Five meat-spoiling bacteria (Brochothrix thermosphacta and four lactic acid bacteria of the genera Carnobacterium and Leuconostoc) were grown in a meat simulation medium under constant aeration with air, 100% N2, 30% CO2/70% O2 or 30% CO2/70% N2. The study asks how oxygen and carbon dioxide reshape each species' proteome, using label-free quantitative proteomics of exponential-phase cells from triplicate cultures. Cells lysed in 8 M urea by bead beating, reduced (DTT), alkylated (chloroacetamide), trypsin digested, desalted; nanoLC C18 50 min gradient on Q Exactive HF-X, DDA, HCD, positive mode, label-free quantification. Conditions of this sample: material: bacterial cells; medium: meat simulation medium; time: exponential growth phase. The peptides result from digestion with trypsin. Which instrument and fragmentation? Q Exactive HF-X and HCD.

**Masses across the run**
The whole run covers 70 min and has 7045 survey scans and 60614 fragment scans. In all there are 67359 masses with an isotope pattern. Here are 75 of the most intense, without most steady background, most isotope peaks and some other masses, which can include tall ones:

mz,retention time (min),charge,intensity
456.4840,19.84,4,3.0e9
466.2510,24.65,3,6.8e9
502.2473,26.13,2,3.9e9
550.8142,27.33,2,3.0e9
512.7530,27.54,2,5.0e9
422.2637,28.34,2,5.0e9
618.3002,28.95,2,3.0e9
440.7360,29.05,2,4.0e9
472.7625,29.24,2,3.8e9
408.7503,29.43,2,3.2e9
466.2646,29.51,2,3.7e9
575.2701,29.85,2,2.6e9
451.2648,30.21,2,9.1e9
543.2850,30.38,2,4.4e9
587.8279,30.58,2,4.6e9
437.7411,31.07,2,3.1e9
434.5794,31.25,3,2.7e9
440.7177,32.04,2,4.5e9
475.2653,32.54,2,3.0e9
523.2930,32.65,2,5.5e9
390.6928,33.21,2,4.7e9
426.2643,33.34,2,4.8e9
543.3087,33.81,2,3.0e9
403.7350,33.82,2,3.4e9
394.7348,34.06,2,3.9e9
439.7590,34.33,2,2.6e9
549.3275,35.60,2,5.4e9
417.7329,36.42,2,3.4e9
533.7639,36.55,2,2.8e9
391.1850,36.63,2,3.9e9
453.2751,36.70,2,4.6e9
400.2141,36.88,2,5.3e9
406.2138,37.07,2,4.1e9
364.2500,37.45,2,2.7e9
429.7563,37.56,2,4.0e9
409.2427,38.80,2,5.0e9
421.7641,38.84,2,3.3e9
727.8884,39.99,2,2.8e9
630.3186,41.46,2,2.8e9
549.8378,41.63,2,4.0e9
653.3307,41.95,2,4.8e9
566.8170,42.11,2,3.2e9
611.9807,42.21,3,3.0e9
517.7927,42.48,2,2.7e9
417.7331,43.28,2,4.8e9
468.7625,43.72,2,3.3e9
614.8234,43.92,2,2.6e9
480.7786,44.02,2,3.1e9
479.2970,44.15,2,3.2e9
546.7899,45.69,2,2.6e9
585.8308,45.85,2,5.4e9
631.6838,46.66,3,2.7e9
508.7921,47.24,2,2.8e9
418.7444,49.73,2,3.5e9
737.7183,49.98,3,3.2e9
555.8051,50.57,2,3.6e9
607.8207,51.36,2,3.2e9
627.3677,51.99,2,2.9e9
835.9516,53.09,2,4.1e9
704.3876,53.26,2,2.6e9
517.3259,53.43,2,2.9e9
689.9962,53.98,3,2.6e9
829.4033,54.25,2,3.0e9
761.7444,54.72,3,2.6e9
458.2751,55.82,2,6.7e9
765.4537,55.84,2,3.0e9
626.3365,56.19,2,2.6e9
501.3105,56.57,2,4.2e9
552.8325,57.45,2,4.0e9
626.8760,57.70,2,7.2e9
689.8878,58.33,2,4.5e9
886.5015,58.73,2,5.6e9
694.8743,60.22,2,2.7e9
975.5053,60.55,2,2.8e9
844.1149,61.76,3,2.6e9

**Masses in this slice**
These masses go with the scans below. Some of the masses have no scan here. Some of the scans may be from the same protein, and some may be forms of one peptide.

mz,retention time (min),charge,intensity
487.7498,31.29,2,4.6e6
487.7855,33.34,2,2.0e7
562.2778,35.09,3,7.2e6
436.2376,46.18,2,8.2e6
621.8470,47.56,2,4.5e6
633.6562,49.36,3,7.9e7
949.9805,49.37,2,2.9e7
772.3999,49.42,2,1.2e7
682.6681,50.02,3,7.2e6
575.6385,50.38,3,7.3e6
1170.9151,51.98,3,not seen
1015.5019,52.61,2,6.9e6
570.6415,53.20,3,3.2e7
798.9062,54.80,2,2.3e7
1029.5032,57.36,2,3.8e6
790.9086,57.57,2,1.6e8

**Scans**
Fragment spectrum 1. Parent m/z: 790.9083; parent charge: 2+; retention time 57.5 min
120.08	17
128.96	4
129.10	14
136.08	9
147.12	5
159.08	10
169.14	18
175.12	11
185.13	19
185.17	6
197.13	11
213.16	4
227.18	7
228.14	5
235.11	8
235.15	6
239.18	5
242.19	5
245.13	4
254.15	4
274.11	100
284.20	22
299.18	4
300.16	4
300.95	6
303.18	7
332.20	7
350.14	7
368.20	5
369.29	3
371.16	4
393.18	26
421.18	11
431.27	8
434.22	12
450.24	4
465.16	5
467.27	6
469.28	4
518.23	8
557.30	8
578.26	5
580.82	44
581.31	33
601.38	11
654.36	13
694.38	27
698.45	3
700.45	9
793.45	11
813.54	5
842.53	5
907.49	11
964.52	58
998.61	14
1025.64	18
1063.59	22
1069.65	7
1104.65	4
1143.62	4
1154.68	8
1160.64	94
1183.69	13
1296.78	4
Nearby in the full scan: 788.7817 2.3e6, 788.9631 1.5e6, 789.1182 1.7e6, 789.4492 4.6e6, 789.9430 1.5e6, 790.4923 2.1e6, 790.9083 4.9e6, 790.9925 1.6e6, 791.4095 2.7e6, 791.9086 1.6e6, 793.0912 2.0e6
Peptide: TGDFPVGNVIFMQR (secure)
Protein: Lactoylglutathione lyase related lyase (C122C_0951, A0A9Q3SY66)
Annotation: 274.11 = b3, 1160.64 = y10, 964.52 = y8, 580.82 = y10^2+, 694.38 = y5, 393.18 = a4, 1063.59 = y9, 169.14 = internal-PV-CO, 120.08 = imm(F), 654.36 = y11^2+, 434.22 = y3, 907.49 = y7, 175.12 = y1, 197.13 = internal-PV, 793.45 = y6, 421.18 = b4, 159.08 = b2, 518.23 = b5, 303.18 = y2, 467.27 = internal-PVGNV, 185.17 = internal-VI-CO, 368.20 = internal-PVGN, 245.13 = internal-FP, 213.16 = internal-VI, 254.15 = internal-PVG
Apparently also in the isolation window: IAVINAGQIVGIVNAK, charge 2, m/z 790.49; its peaks: 147.12 = y1, 185.13 = b2, 284.20 = b3, 332.20 = y3, 431.27 = y4, 601.38 = y6, 700.45 = y7, 998.61 = y10, 1069.65 = y11, 1183.69 = y12, 1296.78 = y13

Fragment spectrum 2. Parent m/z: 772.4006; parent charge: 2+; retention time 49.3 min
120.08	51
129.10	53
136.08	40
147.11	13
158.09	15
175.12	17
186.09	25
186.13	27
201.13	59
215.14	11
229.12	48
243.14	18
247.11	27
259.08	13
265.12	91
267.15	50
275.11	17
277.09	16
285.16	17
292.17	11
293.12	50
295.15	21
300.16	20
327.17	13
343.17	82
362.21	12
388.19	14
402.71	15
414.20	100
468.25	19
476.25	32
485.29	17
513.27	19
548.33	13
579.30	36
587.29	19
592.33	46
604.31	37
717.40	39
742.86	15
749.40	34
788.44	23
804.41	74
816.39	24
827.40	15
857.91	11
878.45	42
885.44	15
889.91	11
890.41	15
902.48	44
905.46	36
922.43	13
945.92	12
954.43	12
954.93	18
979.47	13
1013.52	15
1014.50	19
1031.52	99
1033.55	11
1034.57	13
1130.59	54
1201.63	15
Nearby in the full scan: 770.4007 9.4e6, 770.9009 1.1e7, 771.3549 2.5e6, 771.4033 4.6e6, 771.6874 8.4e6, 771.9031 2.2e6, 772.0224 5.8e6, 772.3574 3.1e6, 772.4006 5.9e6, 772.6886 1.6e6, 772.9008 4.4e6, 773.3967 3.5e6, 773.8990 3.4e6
Peptide: DLNAVENAIQNNTK (secure)
Protein: Cystathionine gamma-lyase (C122C_0003, A0ABM9V4Z6)
Annotation: 414.20 = b4, 1031.52 = y9, 343.17 = b3, 201.13 = a2, 1130.59 = y10, 129.10 = y1-H2O, 229.12 = b2, 902.48 = y8, 717.40 = y6, 604.31 = y5, 476.25 = y4, 186.09 = internal-NA, 788.44 = y7, 300.16 = internal-AVE, 587.29 = y5-NH3, 513.27 = b5, 1014.50 = y9-NH3, 285.16 = internal-NAV, 827.40 = b8, 158.09 = internal-NA-CO, 1201.63 = y11, 1013.52 = y9-H2O, 147.11 = y1, 362.21 = y3

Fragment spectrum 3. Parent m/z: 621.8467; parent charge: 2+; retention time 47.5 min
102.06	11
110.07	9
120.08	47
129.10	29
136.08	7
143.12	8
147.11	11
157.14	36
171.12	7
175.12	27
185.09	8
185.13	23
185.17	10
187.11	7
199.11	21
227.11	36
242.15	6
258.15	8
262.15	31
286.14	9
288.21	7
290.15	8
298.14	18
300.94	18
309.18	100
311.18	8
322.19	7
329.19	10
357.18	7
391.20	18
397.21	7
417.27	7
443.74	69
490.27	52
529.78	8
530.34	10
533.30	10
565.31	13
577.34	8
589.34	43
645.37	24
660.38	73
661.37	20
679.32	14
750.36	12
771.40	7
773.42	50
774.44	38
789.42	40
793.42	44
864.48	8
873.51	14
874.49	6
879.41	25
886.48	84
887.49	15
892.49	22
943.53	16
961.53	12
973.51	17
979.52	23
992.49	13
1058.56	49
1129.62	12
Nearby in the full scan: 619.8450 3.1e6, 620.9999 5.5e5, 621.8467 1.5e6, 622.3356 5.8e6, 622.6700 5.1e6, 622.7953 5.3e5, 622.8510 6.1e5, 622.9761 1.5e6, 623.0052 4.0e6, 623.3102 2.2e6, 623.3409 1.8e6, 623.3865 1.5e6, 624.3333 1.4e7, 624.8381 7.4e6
Peptide: LAN[Deamidated]GIQDELIR (secure)
Protein: Cystathionine gamma-lyase (C122C_0003, A0ABM9V4Z6)
Annotation: 773.42 = y6, 1058.56 = y9, 157.14 = a2, 175.12 = y1, 645.37 = y5, 185.13 = b2, 943.53 = y8, 565.31 = y10^2+, 102.06 = imm(E), 329.19 = a4, 530.34 = y4, 529.78 = y9^2+, 288.21 = y2, 357.18 = b4

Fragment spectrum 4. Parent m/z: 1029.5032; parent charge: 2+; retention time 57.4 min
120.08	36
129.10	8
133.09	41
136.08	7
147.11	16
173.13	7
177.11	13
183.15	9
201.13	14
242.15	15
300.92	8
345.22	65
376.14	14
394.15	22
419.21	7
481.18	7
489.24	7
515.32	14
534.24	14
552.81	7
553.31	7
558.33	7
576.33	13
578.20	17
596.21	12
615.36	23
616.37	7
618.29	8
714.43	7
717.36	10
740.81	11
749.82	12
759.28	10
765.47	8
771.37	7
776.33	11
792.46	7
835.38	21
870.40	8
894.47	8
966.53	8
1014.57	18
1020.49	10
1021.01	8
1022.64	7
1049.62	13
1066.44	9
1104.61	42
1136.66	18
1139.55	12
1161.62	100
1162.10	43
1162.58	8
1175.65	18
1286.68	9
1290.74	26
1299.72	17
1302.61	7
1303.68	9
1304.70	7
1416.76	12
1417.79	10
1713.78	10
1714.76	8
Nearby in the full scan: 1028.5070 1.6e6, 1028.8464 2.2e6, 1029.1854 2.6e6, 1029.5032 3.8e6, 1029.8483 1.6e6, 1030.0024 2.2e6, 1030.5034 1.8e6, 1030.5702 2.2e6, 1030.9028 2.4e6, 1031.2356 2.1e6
Peptide: MS[Formyl]FSDYYSGVQHIGIPTK (uncertain); [Formyl]-MSFSDYYSGVQHIGIPTK (uncertain)
The doubt is over which residue is modified.
Protein: Lactoylglutathione lyase related lyase (C122C_0951, A0A9Q3SY66)
Annotation, assuming the first: 345.22 = y3, 120.08 = imm(F), 394.15 = b3, 1136.66 = y11, 578.20 = b5-H2O, 1299.72 = y12, 147.11 = y1, 515.32 = y5, 376.14 = b3-H2O, 1049.62 = y10, 596.21 = b5, 1020.49 = parent-H2O^2+, 1713.78 = b15, 759.28 = b6, 765.47 = y7, 129.10 = y1-H2O, 136.08 = imm(Y), 481.18 = b4

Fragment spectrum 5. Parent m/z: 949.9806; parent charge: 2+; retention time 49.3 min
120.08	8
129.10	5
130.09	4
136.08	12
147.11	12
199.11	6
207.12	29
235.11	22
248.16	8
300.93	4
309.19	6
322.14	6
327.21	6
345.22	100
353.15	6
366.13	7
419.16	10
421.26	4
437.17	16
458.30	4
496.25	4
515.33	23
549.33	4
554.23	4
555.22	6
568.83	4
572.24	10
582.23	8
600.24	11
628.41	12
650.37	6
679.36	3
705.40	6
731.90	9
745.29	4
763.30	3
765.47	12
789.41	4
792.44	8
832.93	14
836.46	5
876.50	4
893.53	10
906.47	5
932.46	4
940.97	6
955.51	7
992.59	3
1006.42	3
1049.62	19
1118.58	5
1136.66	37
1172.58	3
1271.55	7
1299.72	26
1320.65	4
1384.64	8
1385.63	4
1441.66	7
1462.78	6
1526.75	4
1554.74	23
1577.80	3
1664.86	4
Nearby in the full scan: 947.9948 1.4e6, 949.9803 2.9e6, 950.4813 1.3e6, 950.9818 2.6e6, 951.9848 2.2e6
Peptide: SFSDYYSGVQHIGIPTK (secure)
Protein: Lactoylglutathione lyase related lyase (C122C_0951, A0A9Q3SY66)
Annotation: 345.22 = y3, 1136.66 = y11, 207.12 = a2, 1299.72 = y12, 1554.74 = b14, 515.33 = y5, 235.11 = b2, 1049.62 = y10, 437.17 = b4, 832.93 = y15^2+, 136.08 = imm(Y), 765.47 = y7, 628.41 = y6, 147.11 = y1, 600.24 = b5, 419.16 = b4-H2O, 893.53 = y8, 572.24 = a5, 731.90 = y13^2+, 120.08 = imm(F), 1384.64 = b12, 248.16 = y2, 582.23 = b5-H2O, 1441.66 = b13, 366.13 = internal-SDY, 1271.55 = b11, 327.21 = y3-H2O, 650.37 = y12^2+, 1462.78 = y13, 940.97 = parent-H2O^2+, 199.11 = internal-PT, 322.14 = b3, 129.10 = y1-H2O, 906.47 = y16^2+, 458.30 = y4, 876.50 = y8-NH3, 568.83 = y11^2+, 745.29 = b6-H2O, 1664.86 = y15, 1526.75 = a14, 421.26 = internal-HIGI, 789.41 = y14^2+, 130.09 = y1-NH3, 992.59 = y9, 763.30 = b6, 1006.42 = b9

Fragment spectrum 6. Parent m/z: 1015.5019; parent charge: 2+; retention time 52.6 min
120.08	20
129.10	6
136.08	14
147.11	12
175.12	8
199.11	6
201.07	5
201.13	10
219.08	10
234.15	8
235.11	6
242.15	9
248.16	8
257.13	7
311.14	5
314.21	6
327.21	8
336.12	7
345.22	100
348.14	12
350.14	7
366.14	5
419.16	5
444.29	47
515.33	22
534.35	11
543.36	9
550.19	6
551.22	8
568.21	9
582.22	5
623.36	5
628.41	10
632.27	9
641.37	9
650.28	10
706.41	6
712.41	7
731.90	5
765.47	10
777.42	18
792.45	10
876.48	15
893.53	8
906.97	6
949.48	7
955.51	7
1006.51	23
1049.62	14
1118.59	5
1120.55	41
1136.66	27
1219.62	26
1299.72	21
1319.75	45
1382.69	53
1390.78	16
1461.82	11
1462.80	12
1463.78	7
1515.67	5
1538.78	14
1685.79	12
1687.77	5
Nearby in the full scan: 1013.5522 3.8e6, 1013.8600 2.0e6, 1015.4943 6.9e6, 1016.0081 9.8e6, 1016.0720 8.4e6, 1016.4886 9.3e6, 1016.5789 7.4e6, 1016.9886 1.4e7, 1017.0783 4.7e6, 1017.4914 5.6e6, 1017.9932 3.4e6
Against scan 5, the neutral mass is about 131.04 Da heavier. The peaks in common include that scan's y5, y6, y7, y8, y10, y11, y12 and y13^2+. Moved by the same mass: that scan's b4 to 568.21 (b5 here), b12 to 1515.67 (b13 here), b14 to 1685.79 (b15 here).
Peptide: MSFSDYYSGVQHIGIPTK (secure)
Protein: Lactoylglutathione lyase related lyase (C122C_0951, A0A9Q3SY66)
Annotation: 345.22 = y3, 1136.66 = y11, 515.33 = y5, 1299.72 = y12, 120.08 = imm(F), 136.08 = imm(Y), 1049.62 = y10, 147.11 = y1, 348.14 = b3-H2O, 1685.79 = b15, 765.47 = y7, 628.41 = y6, 219.08 = b2, 568.21 = b5, 893.53 = y8, 327.21 = y3-H2O, 248.16 = y2, 350.14 = internal-FSD, 199.11 = internal-PT, 129.10 = y1-H2O, 235.11 = internal-SF, 201.07 = b2-H2O, 1515.67 = b13, 731.90 = y13^2+
Apparently also in the isolation window: GYDSAGVYVNGGDAGDFLVR, charge 2, m/z 1016.49; its peaks: 175.12 = y1, 336.12 = b3, 534.35 = y4, 551.22 = b6, 949.48 = y9, 1006.51 = y10, 1120.55 = y11, 1219.62 = y12, 1382.69 = y13, 1538.78 = y15

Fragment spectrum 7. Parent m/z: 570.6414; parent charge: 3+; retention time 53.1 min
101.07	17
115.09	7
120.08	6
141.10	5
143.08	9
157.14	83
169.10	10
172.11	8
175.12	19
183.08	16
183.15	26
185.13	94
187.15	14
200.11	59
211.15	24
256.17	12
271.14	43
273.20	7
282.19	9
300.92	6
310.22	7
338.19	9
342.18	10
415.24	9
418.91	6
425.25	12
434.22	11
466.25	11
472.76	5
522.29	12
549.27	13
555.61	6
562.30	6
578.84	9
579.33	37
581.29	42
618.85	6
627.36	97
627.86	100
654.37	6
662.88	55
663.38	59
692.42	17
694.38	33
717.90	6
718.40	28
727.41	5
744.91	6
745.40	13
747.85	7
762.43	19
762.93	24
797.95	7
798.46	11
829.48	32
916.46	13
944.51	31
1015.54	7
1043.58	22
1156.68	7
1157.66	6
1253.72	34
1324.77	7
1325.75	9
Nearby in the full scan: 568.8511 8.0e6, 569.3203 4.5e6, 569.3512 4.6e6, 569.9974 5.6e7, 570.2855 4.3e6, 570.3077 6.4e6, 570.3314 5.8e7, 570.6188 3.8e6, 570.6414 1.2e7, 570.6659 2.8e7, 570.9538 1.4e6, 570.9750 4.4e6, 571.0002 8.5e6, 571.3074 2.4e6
Peptide: KTGDFPVGNVIFMQR isolated at M+1 (probable)
Protein: Lactoylglutathione lyase related lyase (C122C_0951, A0A9Q3SY66)
Annotation: 581.29 = y4, 694.38 = y5, 175.12 = y1, 101.07 = imm(Q), 916.46 = b9, 745.40 = b7, 549.27 = b5, 434.22 = y3, 1015.54 = b10, 120.08 = imm(F)

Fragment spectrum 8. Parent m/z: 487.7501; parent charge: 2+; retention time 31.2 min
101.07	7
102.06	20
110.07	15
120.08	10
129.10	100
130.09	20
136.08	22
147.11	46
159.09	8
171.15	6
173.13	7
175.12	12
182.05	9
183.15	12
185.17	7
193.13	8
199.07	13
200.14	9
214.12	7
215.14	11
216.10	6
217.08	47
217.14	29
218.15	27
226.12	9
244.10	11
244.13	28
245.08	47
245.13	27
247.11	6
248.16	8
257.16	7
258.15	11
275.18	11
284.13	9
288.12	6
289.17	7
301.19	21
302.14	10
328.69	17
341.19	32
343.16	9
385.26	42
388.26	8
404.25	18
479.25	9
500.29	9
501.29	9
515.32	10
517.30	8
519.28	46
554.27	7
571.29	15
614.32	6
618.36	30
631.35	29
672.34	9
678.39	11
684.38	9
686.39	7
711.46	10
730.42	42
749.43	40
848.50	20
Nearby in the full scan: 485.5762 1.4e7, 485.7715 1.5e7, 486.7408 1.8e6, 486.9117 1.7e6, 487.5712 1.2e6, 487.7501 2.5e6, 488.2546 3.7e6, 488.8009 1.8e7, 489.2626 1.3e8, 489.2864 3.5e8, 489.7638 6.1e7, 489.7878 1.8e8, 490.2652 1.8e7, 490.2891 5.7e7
Peptide: DEVNELQK (uncertain); DVENELQK (outside chance)
The peaks leave doubt about the order of one residue pair.
Annotation, assuming the first: 129.10 = y1-H2O, 245.08 = b2, 217.08 = a2, 147.11 = y1, 730.42 = y6, 631.35 = y5, 102.06 = imm(E), 130.09 = y1-NH3, 258.15 = y2-NH3, 275.18 = y2, 343.16 = internal-EVN, 388.26 = y3, 517.30 = y4, 257.16 = y2-H2O, 101.07 = imm(Q), 614.32 = y5-NH3

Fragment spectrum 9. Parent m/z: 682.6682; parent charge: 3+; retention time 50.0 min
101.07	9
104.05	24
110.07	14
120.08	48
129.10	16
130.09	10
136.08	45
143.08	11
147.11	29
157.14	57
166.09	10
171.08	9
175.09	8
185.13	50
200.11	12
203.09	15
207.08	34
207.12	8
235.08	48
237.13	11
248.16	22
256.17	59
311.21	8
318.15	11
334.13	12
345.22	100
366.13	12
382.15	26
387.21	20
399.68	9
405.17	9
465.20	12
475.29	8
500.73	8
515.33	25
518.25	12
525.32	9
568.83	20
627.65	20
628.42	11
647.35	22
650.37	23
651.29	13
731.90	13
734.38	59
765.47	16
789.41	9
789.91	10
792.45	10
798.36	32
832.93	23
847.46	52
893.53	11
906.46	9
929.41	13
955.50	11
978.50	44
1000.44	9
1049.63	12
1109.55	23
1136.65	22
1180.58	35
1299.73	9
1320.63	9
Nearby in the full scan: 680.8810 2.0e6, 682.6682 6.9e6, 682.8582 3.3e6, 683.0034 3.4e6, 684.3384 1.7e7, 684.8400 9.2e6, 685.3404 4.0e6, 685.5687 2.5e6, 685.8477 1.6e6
Compared with scan 6, the neutral mass is about 15.99 Da heavier. Recurring here: scan 6's y5, y6, y7, y8, y10, y11, y12 and y13^2+. Moved by the same mass: scan 6's b2 to 235.08.
Peptide: M[Oxidation]SFSDYYSGVQHIGIPTK (secure)
Protein: Lactoylglutathione lyase related lyase (C122C_0951, A0A9Q3SY66)
Annotation: 345.22 = y3, 120.08 = imm(F), 235.08 = b2, 136.08 = imm(Y), 207.08 = a2, 147.11 = y1, 382.15 = b3, 515.33 = y5, 104.05 = imm(M), 832.93 = y15^2+, 650.37 = y12^2+, 248.16 = y2, 1136.65 = y11, 568.83 = y11^2+, 765.47 = y7, 129.10 = y1-H2O, 110.07 = imm(H), 731.90 = y13^2+, 1049.63 = y10, 366.13 = internal-SDY, 628.42 = y6, 893.53 = y8, 318.15 = b3-CH4SO, 130.09 = y1-NH3, 789.91 = y14^2+ M+1, 171.08 = b2-CH4SO, 1299.73 = y12, 906.46 = y16^2+, 789.41 = y14^2+, 101.07 = imm(Q), 525.32 = y10^2+
Apparently also in the isolation window: AIAMMLSGDNITK, charge 2, m/z 682.86; its peaks: 185.13 = b2, 256.17 = b3, 387.21 = b4, 475.29 = y4, 518.25 = b5, 647.35 = y6, 734.38 = y7, 847.46 = y8, 978.50 = y9, 1109.55 = y10, 1180.58 = y11

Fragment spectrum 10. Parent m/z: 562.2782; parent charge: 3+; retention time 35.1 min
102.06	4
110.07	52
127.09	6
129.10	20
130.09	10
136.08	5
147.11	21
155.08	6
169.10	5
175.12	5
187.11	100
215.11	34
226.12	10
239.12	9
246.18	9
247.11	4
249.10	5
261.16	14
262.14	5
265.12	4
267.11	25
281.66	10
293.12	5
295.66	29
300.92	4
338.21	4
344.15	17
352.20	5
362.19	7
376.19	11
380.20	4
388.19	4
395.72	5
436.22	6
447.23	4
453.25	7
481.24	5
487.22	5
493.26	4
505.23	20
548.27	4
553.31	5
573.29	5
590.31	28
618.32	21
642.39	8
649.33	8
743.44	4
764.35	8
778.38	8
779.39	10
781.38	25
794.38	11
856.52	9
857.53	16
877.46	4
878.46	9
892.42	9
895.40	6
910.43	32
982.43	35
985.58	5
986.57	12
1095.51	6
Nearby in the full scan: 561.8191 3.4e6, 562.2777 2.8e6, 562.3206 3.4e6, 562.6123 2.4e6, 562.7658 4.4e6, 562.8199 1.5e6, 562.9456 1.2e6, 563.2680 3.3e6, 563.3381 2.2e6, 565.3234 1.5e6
Peptide: PGAINHISMDTTNADK (secure)
Protein: Lactoylglutathione lyase related lyase (C122C_0951, A0A9Q3SY66)
Annotation: 110.07 = imm(H), 982.43 = y9, 295.66 = b6^2+, 590.31 = b6, 147.11 = y1, 129.10 = y1-H2O, 794.38 = y15^2+, 226.12 = b3, 130.09 = y1-NH3, 649.33 = y6, 764.35 = y7, 453.25 = b5, 127.09 = a2, 895.40 = y8, 436.22 = b5-NH3, 155.08 = b2, 1095.51 = y10, 395.72 = b8^2+, 262.14 = y2, 573.29 = b6-NH3, 352.20 = b7^2+, 447.23 = y4, 548.27 = y5

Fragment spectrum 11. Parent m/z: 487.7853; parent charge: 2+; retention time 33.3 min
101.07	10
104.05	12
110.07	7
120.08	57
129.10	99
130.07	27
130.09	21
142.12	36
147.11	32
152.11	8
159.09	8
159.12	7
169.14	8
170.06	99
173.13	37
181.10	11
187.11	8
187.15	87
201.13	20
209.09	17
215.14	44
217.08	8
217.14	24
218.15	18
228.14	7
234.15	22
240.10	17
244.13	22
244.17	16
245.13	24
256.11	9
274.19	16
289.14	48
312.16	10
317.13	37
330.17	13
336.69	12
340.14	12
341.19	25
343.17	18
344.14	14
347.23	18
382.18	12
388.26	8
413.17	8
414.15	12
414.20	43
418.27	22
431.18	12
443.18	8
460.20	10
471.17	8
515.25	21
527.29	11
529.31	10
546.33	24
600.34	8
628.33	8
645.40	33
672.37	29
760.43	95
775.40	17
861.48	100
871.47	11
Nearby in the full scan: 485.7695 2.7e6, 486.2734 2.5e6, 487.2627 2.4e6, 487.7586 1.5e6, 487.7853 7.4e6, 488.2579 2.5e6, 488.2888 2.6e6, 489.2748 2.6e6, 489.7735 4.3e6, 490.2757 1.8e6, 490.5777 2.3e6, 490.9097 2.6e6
Peptide: ITDVQAISK (secure)
Protein: Cystathionine gamma-lyase (C122C_0003, A0ABM9V4Z6)
Annotation: 861.48 = y8, 129.10 = y1-H2O, 760.43 = y7, 187.15 = a2, 215.14 = b2, 414.20 = internal-DVQA, 645.40 = y6, 147.11 = y1, 546.33 = y5, 418.27 = y4, 234.15 = y2, 130.09 = y1-NH3, 201.13 = y4-NH3^2+, 343.17 = internal-DVQ, 347.23 = y3, 330.17 = b3, 312.16 = b3-H2O, 101.07 = imm(Q), 529.31 = y5-NH3, 600.34 = a6, 628.33 = b6

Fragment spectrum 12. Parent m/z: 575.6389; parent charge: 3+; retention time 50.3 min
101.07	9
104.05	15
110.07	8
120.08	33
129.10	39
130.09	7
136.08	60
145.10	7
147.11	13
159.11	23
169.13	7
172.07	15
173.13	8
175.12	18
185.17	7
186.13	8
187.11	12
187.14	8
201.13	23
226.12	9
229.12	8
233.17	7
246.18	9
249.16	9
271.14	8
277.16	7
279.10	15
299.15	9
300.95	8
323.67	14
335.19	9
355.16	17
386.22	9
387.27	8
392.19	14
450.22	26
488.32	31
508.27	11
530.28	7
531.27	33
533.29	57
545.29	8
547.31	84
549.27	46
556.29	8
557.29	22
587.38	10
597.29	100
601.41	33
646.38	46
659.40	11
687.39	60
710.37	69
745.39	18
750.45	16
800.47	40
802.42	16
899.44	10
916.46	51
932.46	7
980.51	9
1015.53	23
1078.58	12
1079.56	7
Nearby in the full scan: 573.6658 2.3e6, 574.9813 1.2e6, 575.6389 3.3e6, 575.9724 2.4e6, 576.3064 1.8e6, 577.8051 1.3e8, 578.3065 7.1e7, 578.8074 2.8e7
Peptide: KTGDFPVGNVIFM[Oxidation]QR (secure)
Protein: Lactoylglutathione lyase related lyase (C122C_0951, A0A9Q3SY66)
Annotation: 597.29 = y4, 710.37 = y5, 533.29 = y4-CH4SO, 916.46 = b9, 646.38 = y5-CH4SO, 549.27 = b5, 120.08 = imm(F), 450.22 = y3, 1015.53 = b10, 175.12 = y1, 745.39 = b7, 802.42 = b8, 104.05 = imm(M), 323.67 = b6^2+, 508.27 = b10^2+, 899.44 = b9-NH3, 386.22 = y3-CH4SO, 299.15 = y4^2+, 980.51 = y8, 101.07 = imm(Q), 271.14 = internal-VGN

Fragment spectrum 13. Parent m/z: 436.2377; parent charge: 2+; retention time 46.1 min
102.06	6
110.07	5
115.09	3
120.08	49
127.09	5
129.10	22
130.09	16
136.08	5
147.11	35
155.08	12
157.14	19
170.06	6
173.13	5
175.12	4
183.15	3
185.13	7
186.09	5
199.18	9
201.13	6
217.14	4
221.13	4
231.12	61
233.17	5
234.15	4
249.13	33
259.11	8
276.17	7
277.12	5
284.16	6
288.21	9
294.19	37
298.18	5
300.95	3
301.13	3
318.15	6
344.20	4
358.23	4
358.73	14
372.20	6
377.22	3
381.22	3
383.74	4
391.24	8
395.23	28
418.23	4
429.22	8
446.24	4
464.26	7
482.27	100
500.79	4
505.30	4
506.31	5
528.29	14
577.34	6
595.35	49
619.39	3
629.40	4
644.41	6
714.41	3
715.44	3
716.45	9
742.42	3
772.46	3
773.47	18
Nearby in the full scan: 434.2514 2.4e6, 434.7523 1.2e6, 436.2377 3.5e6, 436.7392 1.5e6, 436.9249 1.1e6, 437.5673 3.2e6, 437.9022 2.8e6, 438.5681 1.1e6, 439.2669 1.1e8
Peptide: not identified

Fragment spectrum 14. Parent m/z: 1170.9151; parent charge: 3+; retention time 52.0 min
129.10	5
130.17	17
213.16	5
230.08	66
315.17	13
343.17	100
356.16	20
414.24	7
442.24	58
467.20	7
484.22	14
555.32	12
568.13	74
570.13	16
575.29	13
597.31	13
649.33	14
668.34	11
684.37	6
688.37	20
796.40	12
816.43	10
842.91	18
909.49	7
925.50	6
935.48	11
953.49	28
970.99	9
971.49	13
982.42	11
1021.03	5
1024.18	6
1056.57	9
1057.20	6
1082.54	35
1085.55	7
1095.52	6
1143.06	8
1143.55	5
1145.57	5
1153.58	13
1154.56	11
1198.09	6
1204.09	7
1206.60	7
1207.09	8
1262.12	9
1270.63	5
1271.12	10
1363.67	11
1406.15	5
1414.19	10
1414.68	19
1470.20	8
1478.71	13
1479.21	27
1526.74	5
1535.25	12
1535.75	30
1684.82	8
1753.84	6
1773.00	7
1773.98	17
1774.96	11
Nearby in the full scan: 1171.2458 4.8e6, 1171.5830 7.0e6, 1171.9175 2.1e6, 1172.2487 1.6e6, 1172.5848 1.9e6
Compared with scan 10, this peptide measures about 1825.91 Da heavier. Shared peaks include that scan's y6, y9 and y10.
Peptide: DNLVIETWQQDEVAGKPGAINHISMDTTNADK (probable)
Protein: a variant or close relative of Lactoylglutathione lyase related lyase (C122C_0951, A0A9Q3SY66)
Annotation: 343.17 = b3, 230.08 = b2, 442.24 = b4, 1082.54 = b9-NH3, 1535.75 = y28^2+ M+1, 953.49 = b8-H2O, 1479.21 = y27^2+ M+1, 1414.68 = y26^2+ M+1, 842.91 = y16^2+, 649.33 = y6, 1478.71 = y27^2+, 315.17 = a3, 971.49 = b8, 555.32 = b5, 1535.25 = y28^2+, 982.42 = y9, 935.48 = y18^2+, 1363.67 = y25^2+, 1414.19 = y26^2+, 970.99 = y19^2+, 1262.12 = y24-NH3^2+, 1684.82 = y16, 1470.20 = y27-NH3^2+, 1206.60 = y23^2+, 414.24 = a4, 684.37 = b6, 1095.52 = y10, 1198.09 = y23-NH3^2+, 1270.63 = y24^2+, 129.10 = y1-H2O, 1526.74 = y28-NH3^2+, 213.16 = internal-LV

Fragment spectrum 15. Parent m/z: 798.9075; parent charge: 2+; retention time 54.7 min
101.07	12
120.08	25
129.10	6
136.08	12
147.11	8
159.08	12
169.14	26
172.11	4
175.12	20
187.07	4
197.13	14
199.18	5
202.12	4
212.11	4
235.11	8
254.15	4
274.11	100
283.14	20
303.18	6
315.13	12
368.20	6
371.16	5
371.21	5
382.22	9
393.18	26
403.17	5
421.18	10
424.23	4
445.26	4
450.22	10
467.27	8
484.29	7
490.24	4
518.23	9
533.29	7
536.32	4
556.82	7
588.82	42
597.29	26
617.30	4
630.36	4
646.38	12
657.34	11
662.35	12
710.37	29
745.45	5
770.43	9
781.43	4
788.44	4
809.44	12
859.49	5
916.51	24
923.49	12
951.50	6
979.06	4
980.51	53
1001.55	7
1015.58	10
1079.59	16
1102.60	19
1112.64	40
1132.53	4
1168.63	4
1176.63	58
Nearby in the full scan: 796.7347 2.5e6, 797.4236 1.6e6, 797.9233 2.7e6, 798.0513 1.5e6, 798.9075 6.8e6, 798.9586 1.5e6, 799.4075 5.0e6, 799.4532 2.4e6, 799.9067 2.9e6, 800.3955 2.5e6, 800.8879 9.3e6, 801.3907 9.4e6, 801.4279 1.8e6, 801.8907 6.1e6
Relative to scan 1, this peptide measures about 16.00 Da heavier. Recurring here: that scan's b2, b3, b4, b5, y1 and y2. Moved by the same mass: scan 1's y3 to 450.22, y5 to 710.37, y6 to 809.44, y7 to 923.49, y8 to 980.51.
Peptide: TGDFPVGNVIFM[Oxidation]QR (secure)
Protein: Lactoylglutathione lyase related lyase (C122C_0951, A0A9Q3SY66)
Annotation: 274.11 = b3, 1176.63 = y10, 980.51 = y8, 588.82 = y10^2+, 1112.64 = y10-CH4SO, 710.37 = y5, 393.18 = a4, 169.14 = internal-PV-CO, 597.29 = y4, 120.08 = imm(F), 916.51 = y8-CH4SO, 175.12 = y1, 1079.59 = y9, 197.13 = internal-PV, 809.44 = y6, 662.35 = y11^2+, 159.08 = b2, 923.49 = y7, 101.07 = imm(Q), 646.38 = y5-CH4SO, 421.18 = b4, 1015.58 = y9-CH4SO, 450.22 = y3, 518.23 = b5, 467.27 = internal-PVGNV, 556.82 = y10-CH4SO^2+, 533.29 = y4-CH4SO, 303.18 = y2, 368.20 = internal-PVGN, 745.45 = y6-CH4SO, 859.49 = y7-CH4SO, 403.17 = b4-H2O, 254.15 = internal-PVG, 630.36 = y11-CH4SO^2+, 617.30 = b6, 490.24 = a5

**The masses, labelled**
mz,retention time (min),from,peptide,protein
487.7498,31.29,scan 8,DEVNELQK (uncertain),-
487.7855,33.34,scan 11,ITDVQAISK,Cystathionine gamma-lyase (A0ABM9V4Z6)
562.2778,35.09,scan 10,PGAINHISMDTTNADK,Lactoylglutathione lyase related lyase (A0A9Q3SY66)
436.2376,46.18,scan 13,unknown,-
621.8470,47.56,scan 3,LAN[Deamidated]GIQDELIR,Cystathionine gamma-lyase (A0ABM9V4Z6)
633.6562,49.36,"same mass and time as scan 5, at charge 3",SFSDYYSGVQHIGIPTK,Lactoylglutathione lyase related lyase (A0A9Q3SY66)
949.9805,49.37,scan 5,SFSDYYSGVQHIGIPTK,Lactoylglutathione lyase related lyase (A0A9Q3SY66)
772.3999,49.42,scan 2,DLNAVENAIQNNTK,Cystathionine gamma-lyase (A0ABM9V4Z6)
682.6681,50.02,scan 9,M[Oxidation]SFSDYYSGVQHIGIPTK,Lactoylglutathione lyase related lyase (A0A9Q3SY66)
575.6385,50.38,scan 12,KTGDFPVGNVIFM[Oxidation]QR,Lactoylglutathione lyase related lyase (A0A9Q3SY66)
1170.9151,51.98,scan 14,DNLVIETWQQDEVAGKPGAINHISMDTTNADK,a variant or close relative of Lactoylglutathione lyase related lyase (A0A9Q3SY66)
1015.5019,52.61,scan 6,MSFSDYYSGVQHIGIPTK,Lactoylglutathione lyase related lyase (A0A9Q3SY66)
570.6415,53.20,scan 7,KTGDFPVGNVIFMQR isolated at M+1,Lactoylglutathione lyase related lyase (A0A9Q3SY66)
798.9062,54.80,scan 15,TGDFPVGNVIFM[Oxidation]QR,Lactoylglutathione lyase related lyase (A0A9Q3SY66)
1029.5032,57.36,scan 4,MS[Formyl]FSDYYSGVQHIGIPTK (site uncertain),Lactoylglutathione lyase related lyase (A0A9Q3SY66)
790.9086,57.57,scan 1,TGDFPVGNVIFMQR,Lactoylglutathione lyase related lyase (A0A9Q3SY66)

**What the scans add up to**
- Scans 1, 4, 5, 6, 7, 9, 10, 12, 14 and 15: 6 peptides of Lactoylglutathione lyase related lyase (C122C_0951, A0A9Q3SY66) or of its close relatives.
- Scans 2, 3 and 11: 3 peptides of Cystathionine gamma-lyase (C122C_0003, A0ABM9V4Z6). These scans cover residues 122-135, 149-157 and 346-356 of its 380 residues.